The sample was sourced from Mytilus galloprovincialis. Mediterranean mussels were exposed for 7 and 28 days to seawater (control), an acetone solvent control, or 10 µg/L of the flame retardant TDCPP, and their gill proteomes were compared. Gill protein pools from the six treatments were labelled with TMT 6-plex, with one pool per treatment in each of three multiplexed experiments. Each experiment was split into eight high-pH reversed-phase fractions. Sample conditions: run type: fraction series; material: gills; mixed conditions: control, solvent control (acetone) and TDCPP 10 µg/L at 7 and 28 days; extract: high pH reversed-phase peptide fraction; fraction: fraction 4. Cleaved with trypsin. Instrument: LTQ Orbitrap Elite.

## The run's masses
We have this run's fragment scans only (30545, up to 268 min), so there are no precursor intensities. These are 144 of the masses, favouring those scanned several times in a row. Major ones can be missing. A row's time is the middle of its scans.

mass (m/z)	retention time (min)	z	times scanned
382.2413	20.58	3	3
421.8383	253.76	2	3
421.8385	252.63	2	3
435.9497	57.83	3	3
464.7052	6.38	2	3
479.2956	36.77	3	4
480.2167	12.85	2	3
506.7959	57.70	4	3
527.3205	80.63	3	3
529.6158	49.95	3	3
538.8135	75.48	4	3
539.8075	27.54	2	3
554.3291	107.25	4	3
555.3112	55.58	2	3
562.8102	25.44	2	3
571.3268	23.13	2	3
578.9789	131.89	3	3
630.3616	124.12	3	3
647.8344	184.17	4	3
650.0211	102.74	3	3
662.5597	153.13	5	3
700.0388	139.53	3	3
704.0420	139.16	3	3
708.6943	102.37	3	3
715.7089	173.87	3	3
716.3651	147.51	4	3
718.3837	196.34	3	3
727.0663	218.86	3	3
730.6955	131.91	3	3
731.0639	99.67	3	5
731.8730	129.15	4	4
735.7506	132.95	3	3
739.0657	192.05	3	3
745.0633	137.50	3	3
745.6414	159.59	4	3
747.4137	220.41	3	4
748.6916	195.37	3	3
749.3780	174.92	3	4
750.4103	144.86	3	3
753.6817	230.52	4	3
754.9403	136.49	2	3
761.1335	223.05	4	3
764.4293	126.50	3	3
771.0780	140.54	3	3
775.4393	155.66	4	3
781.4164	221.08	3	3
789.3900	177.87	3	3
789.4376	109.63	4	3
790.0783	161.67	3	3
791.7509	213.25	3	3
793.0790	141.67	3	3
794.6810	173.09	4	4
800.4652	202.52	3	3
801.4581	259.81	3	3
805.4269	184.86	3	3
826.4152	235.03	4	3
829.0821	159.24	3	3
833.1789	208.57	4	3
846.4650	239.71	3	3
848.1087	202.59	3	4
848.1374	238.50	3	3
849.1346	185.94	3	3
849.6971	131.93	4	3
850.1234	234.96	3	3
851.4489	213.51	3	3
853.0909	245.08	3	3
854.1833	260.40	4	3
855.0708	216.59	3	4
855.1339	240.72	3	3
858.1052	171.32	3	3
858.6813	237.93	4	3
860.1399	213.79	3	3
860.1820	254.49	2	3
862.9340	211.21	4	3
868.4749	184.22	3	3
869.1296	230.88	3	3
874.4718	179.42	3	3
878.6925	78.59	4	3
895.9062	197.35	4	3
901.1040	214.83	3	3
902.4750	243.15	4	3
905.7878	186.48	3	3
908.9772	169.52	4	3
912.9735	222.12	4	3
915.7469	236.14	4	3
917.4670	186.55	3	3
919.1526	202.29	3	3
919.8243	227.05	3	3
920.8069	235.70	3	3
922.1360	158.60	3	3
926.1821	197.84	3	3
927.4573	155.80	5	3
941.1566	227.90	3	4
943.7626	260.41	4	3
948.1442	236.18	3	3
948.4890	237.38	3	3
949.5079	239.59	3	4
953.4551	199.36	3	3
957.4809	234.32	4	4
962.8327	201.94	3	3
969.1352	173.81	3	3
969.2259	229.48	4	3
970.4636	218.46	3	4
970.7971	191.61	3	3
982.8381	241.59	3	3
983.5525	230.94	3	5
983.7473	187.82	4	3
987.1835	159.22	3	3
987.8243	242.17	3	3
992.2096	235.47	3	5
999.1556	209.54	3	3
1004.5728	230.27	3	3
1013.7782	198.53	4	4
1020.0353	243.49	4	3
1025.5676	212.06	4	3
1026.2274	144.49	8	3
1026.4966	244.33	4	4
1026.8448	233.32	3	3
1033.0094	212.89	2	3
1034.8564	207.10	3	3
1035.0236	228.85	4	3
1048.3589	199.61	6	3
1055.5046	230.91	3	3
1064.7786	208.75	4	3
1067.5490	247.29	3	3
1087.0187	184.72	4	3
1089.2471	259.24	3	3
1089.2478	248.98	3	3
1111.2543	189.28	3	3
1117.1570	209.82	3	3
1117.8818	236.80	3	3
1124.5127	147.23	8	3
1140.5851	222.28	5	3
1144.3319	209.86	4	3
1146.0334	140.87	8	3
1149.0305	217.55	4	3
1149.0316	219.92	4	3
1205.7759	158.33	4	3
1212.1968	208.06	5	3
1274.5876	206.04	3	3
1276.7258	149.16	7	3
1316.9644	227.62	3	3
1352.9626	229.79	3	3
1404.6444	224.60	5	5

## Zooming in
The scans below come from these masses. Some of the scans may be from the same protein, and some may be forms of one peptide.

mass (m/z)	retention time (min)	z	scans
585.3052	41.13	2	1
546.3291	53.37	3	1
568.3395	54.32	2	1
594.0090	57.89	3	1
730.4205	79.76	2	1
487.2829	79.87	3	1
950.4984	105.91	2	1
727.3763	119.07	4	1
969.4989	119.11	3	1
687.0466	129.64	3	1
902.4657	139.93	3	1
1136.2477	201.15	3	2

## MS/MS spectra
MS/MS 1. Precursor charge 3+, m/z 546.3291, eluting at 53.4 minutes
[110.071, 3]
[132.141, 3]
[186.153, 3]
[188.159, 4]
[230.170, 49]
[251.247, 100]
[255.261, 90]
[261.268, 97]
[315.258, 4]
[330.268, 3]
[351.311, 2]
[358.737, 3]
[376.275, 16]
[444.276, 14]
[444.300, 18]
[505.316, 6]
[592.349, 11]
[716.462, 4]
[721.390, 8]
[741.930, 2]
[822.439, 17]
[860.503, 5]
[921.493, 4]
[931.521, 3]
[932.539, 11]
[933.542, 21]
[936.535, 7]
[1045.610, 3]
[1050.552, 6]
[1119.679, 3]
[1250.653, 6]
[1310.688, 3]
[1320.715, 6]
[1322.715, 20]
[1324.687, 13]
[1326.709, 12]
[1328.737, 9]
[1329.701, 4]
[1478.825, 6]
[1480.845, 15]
Call: (tmt)-K(tmt)EVTESEK(tmt)
Assignment confidence: 90%
Alternatives: none close
From: Pyruvate dehydrogenase E1 component subunit alpha (MGAL_10B090288, A0A8B6BVX9)
Labelled peaks: 230.170 -> tag ion; 358.737 -> b2²⁺; 376.275 -> y1; 505.316 -> y2; 592.349 -> y3; 716.462 -> b2; 721.390 -> y4; 822.439 -> y5; 921.493 -> y6; 1045.610 -> b5; 1050.552 -> y7

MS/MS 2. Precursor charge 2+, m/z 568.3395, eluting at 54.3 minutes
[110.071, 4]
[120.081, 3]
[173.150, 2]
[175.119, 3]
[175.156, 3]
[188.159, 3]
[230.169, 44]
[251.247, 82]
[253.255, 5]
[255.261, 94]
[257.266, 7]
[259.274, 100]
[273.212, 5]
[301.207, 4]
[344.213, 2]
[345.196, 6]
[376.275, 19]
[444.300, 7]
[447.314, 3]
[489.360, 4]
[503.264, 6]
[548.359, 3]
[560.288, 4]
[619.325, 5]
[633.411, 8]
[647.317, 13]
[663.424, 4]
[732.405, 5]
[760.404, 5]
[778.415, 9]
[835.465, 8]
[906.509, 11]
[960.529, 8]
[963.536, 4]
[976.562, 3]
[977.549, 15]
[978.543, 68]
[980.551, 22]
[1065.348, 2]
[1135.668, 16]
Call: (tmt)-ASDGSIK(tmt)
Assignment confidence: 90%
Alternatives: none close
From: Cilia- and flagella-associated protein 69 ARM repeats domain-containing protein (MGAL_10B042401, A0A8B6CFP4)
Labelled peaks: 230.169 -> tag ion; 273.212 -> a1; 301.207 -> b1; 376.275 -> y1; 489.360 -> y2; 503.264 -> b3; 560.288 -> b4; 619.325 -> a5; 633.411 -> y4; 647.317 -> b5; 732.405 -> a6; 760.404 -> b6; 835.465 -> y6; 1135.668 -> p

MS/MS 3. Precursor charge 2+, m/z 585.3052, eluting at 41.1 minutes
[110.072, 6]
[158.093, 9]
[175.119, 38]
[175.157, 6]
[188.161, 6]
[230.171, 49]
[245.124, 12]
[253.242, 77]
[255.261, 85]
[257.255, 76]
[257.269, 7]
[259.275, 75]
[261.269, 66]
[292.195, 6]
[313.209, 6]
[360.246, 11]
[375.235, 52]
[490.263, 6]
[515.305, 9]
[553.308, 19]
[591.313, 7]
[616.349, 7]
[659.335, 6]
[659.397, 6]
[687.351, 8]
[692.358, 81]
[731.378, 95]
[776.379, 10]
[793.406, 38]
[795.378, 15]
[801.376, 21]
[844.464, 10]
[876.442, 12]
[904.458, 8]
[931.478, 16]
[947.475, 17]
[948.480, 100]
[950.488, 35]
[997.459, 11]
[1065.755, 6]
Call: (tmt)-M(ox)TTTDLSR
Assignment confidence: 99%
Alternatives: none close
From: Large subunit ribosomal protein L4e (MGAL_10B017633, A0A8B6BT14)
Labelled peaks: 158.093 -> y1-NH3; 175.119 -> y1; 230.171 -> tag ion; 245.124 -> y2-NH3; 375.235 -> y3; 490.263 -> y4; 515.305 -> b3-CH4SO; 553.308 -> p-CH4SO²⁺; 591.313 -> y5; 616.349 -> b4-CH4SO; 692.358 -> y6; 731.378 -> b5-CH4SO; 776.379 -> y7-NH3; 793.406 -> y7; 795.378 -> b5; 844.464 -> b6-CH4SO

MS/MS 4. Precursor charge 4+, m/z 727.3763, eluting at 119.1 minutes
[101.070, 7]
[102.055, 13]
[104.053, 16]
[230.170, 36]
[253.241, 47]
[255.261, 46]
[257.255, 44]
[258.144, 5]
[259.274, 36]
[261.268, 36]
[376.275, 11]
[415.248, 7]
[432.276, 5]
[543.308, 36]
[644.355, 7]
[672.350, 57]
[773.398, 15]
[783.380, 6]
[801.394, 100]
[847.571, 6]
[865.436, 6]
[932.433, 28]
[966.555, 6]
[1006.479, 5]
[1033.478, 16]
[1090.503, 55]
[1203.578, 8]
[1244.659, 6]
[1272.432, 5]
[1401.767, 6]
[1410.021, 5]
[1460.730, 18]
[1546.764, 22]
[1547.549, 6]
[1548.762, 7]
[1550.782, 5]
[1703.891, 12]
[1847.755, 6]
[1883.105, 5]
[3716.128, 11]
Call: (tmt)-QGQEEMTGISSQYDFENK(tmt)K(tmt)
Assignment confidence: 99%
Alternatives: none close
From: non-specific serine/threonine protein kinase (MGAL_10B089353, A0A8B6EE61)
Labelled peaks: 101.070 -> imm. Q; 102.055 -> imm. E; 104.053 -> imm. M; 230.170 -> tag ion; 258.144 -> internal GIS; 376.275 -> y1; 415.248 -> b2; 543.308 -> b3; 644.355 -> a4; 672.350 -> b4; 773.398 -> a5; 783.380 -> b5-H2O; 801.394 -> b5; 847.571 -> y3; 932.433 -> b6; 1033.478 -> b7; 1090.503 -> b8; 1203.578 -> b9; 1401.767 -> y7; 1703.891 -> y10

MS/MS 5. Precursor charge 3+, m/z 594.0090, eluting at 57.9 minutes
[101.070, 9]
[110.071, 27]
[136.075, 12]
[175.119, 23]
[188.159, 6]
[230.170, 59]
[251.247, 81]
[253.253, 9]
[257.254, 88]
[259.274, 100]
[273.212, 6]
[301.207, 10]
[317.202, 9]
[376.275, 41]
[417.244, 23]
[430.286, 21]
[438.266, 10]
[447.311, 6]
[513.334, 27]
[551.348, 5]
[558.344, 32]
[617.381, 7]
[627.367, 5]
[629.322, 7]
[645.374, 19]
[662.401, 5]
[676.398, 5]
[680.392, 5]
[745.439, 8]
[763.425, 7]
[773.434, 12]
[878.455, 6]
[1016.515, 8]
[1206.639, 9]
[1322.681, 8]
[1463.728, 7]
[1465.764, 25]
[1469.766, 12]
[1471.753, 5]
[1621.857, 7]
Call: (tmt)-AHLEK(tmt)NPDLER
Assignment confidence: 99%
Alternatives: none close
From: 60S acidic ribosomal protein P0 (p0, B6ZCB2)
Labelled peaks: 110.071 -> imm. H; 175.119 -> y1; 230.170 -> tag ion; 273.212 -> a1; 301.207 -> b1; 417.244 -> y3; 438.266 -> b2; 551.348 -> b3; 629.322 -> y5; 680.392 -> b4

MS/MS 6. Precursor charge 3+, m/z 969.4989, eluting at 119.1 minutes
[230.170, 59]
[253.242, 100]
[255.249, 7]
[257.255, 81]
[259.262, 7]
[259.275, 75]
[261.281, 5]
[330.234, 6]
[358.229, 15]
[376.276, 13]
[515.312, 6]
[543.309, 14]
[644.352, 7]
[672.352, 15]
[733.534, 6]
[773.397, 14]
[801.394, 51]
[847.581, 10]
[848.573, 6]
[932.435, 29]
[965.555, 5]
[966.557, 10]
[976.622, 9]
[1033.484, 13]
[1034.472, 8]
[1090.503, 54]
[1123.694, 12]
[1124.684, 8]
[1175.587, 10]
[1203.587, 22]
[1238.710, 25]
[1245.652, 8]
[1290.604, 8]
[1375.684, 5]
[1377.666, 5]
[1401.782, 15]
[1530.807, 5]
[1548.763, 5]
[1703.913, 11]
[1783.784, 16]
Same neutral mass as scan 4, in a different charge state and at about the same time. The peaks in common include scan 4's b6, b7, b8, b9, y1, y3, y7 and y10.
Call: (tmt)-QGQEEMTGISSQYDFENK(tmt)K(tmt)
Assignment confidence: 99%
Alternatives: none close
From: non-specific serine/threonine protein kinase (MGAL_10B089353, A0A8B6EE61)
Labelled peaks: 230.170 -> tag ion; 330.234 -> a1; 358.229 -> b1; 376.276 -> y1; 515.312 -> a3; 543.309 -> b3; 672.352 -> b4; 733.534 -> y2; 773.397 -> a5; 801.394 -> b5; 847.581 -> y3; 932.435 -> b6; 976.622 -> y4; 1033.484 -> b7; 1090.503 -> b8; 1123.694 -> y5; 1175.587 -> a9; 1203.587 -> b9; 1238.710 -> y6; 1401.782 -> y7; 1703.913 -> y10

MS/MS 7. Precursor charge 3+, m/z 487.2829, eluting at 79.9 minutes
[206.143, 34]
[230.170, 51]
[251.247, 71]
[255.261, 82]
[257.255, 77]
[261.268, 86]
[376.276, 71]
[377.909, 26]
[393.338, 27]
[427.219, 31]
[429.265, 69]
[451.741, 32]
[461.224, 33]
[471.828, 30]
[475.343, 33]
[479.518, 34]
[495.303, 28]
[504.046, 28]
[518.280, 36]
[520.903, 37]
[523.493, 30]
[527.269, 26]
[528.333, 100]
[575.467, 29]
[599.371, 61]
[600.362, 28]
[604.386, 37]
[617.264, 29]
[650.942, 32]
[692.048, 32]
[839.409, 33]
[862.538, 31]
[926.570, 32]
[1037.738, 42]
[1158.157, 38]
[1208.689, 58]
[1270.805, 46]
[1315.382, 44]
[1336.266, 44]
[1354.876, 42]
Call: (tmt)-AGAVAPC(cam)EVK(tmt)
Assignment confidence: 99%
Alternatives: none close
From: 60S acidic ribosomal protein P0 (p0, B6ZCB2)
Labelled peaks: 230.170 -> tag ion; 376.276 -> y1; 429.265 -> b3; 475.343 -> y2; 528.333 -> b4; 599.371 -> b5; 604.386 -> y3

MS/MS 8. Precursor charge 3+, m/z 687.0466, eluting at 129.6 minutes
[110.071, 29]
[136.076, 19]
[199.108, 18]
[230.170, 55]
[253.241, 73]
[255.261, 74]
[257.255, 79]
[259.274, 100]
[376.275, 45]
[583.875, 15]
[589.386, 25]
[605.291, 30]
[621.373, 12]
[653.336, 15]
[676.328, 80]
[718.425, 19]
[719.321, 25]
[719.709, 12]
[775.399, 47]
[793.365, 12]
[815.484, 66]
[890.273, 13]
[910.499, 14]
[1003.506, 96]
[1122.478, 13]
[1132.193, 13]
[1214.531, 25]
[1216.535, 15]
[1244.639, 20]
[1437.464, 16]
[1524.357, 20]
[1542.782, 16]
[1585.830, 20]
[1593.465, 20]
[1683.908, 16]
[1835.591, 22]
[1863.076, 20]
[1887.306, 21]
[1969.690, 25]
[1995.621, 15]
Call: (tmt)-SC(cam)QAVLDLQPENVK(tmt)
Assignment confidence: 99%
Alternatives: none close
From: peptidylprolyl isomerase (MGAL_10B054611, A0A8B6D5D3)
Labelled peaks: 230.170 -> tag ion; 376.275 -> y1; 589.386 -> y3; 605.291 -> b3; 676.328 -> b4; 718.425 -> y4; 775.399 -> b5; 815.484 -> y5; 1003.506 -> b7; 1244.639 -> b9

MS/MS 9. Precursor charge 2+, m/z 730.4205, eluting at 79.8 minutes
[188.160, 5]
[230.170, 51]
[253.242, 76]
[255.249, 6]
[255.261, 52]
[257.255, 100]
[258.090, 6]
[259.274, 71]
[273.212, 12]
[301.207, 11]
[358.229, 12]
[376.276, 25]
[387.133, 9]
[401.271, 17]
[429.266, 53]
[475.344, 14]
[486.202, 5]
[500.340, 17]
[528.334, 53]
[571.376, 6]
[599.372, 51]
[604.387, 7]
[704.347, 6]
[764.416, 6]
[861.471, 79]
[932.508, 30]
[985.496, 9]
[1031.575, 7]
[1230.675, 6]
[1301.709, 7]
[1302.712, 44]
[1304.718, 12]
The same neutral mass as scan 7, at another charge and at about the same time. Shared peaks include scan 7's b3, b4, b5, y1, y2 and y3.
Call: (tmt)-AGAVAPC(cam)EVK(tmt)
Assignment confidence: 99%
Alternatives: none close
From: 60S acidic ribosomal protein P0 (p0, B6ZCB2)
Labelled peaks: 230.170 -> tag ion; 258.090 -> internal PC(cam); 273.212 -> a1; 301.207 -> b1; 358.229 -> b2; 376.276 -> y1; 387.133 -> internal PC(cam)E; 401.271 -> a3; 429.266 -> b3; 475.344 -> y2; 486.202 -> internal PC(cam)EV; 500.340 -> a4; 528.334 -> b4; 571.376 -> a5; 599.372 -> b5; 604.387 -> y3; 764.416 -> y4; 861.471 -> y5; 932.508 -> y6; 985.496 -> b8; 1031.575 -> y7

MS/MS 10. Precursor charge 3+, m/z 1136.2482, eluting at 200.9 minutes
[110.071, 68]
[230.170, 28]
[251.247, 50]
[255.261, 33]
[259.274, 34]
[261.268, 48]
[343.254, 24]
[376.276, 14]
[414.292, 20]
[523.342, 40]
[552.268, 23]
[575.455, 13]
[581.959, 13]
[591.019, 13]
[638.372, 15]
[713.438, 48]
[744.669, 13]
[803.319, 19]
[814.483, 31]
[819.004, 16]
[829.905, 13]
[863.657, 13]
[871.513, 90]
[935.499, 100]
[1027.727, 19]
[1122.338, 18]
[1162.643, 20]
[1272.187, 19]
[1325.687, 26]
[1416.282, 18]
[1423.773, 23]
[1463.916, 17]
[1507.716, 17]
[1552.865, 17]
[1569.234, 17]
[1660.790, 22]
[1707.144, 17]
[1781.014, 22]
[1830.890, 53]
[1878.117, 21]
Call: (tmt)-LAIADTGPPLEDMYDHIYVQPEADFK(tmt)
Assignment confidence: 90%
Alternatives: none close
From: Pyruvate dehydrogenase E1 component subunit alpha (MGAL_10B090288, A0A8B6BVX9)
Labelled peaks: 110.071 -> imm. H; 230.170 -> tag ion; 343.254 -> b1; 376.276 -> y1; 414.292 -> b2; 523.342 -> y2; 552.268 -> internal PPLED; 638.372 -> y3; 713.438 -> b5; 814.483 -> b6; 871.513 -> b7; 935.499 -> y6; 1162.643 -> y8; 1325.687 -> y9; 1507.716 -> b25-NH3²⁺

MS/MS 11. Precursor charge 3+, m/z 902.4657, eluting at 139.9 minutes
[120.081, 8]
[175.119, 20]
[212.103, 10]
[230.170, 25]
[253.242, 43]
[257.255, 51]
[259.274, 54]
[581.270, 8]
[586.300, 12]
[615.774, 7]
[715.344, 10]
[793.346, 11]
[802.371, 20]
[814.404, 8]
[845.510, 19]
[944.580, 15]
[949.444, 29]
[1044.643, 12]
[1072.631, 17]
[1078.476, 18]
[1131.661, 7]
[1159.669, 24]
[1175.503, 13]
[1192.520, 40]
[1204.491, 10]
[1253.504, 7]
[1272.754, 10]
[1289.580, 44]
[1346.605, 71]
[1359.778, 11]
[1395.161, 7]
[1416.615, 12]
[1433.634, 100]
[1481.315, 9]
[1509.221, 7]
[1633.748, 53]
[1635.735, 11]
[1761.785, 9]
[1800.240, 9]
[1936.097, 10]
Call: (tmt)-K(tmt)EEVQSLSGPNEFSEFYTR
Assignment confidence: 99%
Alternatives: none close
From: Splicing factor 3A subunit 3 (MGAL_10B023730, A0A8B6FGC6)
Labelled peaks: 120.081 -> imm. F; 175.119 -> y1; 212.103 -> internal PN; 230.170 -> tag ion; 586.300 -> y4; 715.344 -> y5; 802.371 -> y6; 845.510 -> b3; 944.580 -> b4; 949.444 -> y7; 1044.643 -> a5; 1072.631 -> b5; 1078.476 -> y8; 1159.669 -> b6; 1175.503 -> y9-NH3; 1192.520 -> y9; 1272.754 -> b7; 1289.580 -> y10; 1346.605 -> y11; 1359.778 -> b8; 1416.615 -> y12-NH3; 1433.634 -> y12; 1633.748 -> y14; 1761.785 -> y15

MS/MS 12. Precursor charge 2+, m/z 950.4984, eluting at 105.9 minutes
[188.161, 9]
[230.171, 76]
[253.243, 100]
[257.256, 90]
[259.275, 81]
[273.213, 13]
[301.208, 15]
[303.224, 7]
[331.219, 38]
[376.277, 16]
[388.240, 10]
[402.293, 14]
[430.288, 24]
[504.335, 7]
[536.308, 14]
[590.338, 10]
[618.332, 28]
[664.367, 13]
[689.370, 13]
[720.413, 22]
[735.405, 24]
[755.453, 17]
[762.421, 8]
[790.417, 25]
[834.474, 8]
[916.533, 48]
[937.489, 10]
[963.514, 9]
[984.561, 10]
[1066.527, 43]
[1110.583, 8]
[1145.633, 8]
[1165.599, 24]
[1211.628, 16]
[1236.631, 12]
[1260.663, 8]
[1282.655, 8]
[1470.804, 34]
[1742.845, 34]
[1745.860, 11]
Call: (tmt)-ASTEATFEVAQC(cam)K(tmt)
Assignment confidence: 99%
Alternatives: none close
From: Pyruvate dehydrogenase E1 component subunit alpha (MGAL_10B090288, A0A8B6BVX9)
Labelled peaks: 230.171 -> tag ion; 273.213 -> a1; 301.208 -> b1; 376.277 -> y1; 388.240 -> b2; 536.308 -> y2; 590.338 -> a4; 618.332 -> b4; 664.367 -> y3; 689.370 -> b5; 735.405 -> y4; 762.421 -> a6; 790.417 -> b6; 834.474 -> y5; 937.489 -> b7; 963.514 -> y6; 1066.527 -> b8; 1110.583 -> y7; 1165.599 -> b9; 1211.628 -> y8; 1236.631 -> b10

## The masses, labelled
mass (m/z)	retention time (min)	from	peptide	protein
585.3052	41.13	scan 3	(tmt)-M(ox)TTTDLSR	Large subunit ribosomal protein L4e (A0A8B6BT14)
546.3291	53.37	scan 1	(tmt)-K(tmt)EVTESEK(tmt)	Pyruvate dehydrogenase E1 component subunit alpha (A0A8B6BVX9)
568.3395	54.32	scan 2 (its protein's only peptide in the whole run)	(tmt)-ASDGSIK(tmt)	Cilia- and flagella-associated protein 69 ARM repeats domain-containing protein (A0A8B6CFP4) (rests on one peptide)
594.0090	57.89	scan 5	(tmt)-AHLEK(tmt)NPDLER	60S acidic ribosomal protein P0 (B6ZCB2)
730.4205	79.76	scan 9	(tmt)-AGAVAPC(cam)EVK(tmt)	60S acidic ribosomal protein P0 (B6ZCB2)
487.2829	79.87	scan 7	(tmt)-AGAVAPC(cam)EVK(tmt)	60S acidic ribosomal protein P0 (B6ZCB2)
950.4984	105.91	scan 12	(tmt)-ASTEATFEVAQC(cam)K(tmt)	Pyruvate dehydrogenase E1 component subunit alpha (A0A8B6BVX9)
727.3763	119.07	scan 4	(tmt)-QGQEEMTGISSQYDFENK(tmt)K(tmt)	non-specific serine/threonine protein kinase (A0A8B6EE61)
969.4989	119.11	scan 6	(tmt)-QGQEEMTGISSQYDFENK(tmt)K(tmt)	non-specific serine/threonine protein kinase (A0A8B6EE61)
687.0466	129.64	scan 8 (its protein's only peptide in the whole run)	(tmt)-SC(cam)QAVLDLQPENVK(tmt)	peptidylprolyl isomerase (A0A8B6D5D3) (rests on one peptide)
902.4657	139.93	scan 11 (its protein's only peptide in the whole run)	(tmt)-K(tmt)EEVQSLSGPNEFSEFYTR	Splicing factor 3A subunit 3 (A0A8B6FGC6) (rests on one peptide)
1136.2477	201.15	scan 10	(tmt)-LAIADTGPPLEDMYDHIYVQPEADFK(tmt)	Pyruvate dehydrogenase E1 component subunit alpha (A0A8B6BVX9)

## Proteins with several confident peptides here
- Scans 1, 10 and 12: 3 peptides of Pyruvate dehydrogenase E1 component subunit alpha (MGAL_10B090288, A0A8B6BVX9). These scans cover residues 25-37 and 338-371 of its 384 residues.
- Scans 5, 7 and 9: 2 peptides of 60S acidic ribosomal protein P0 (p0, B6ZCB2). These scans cover residues 67-77 and 113-122 of its 315 residues.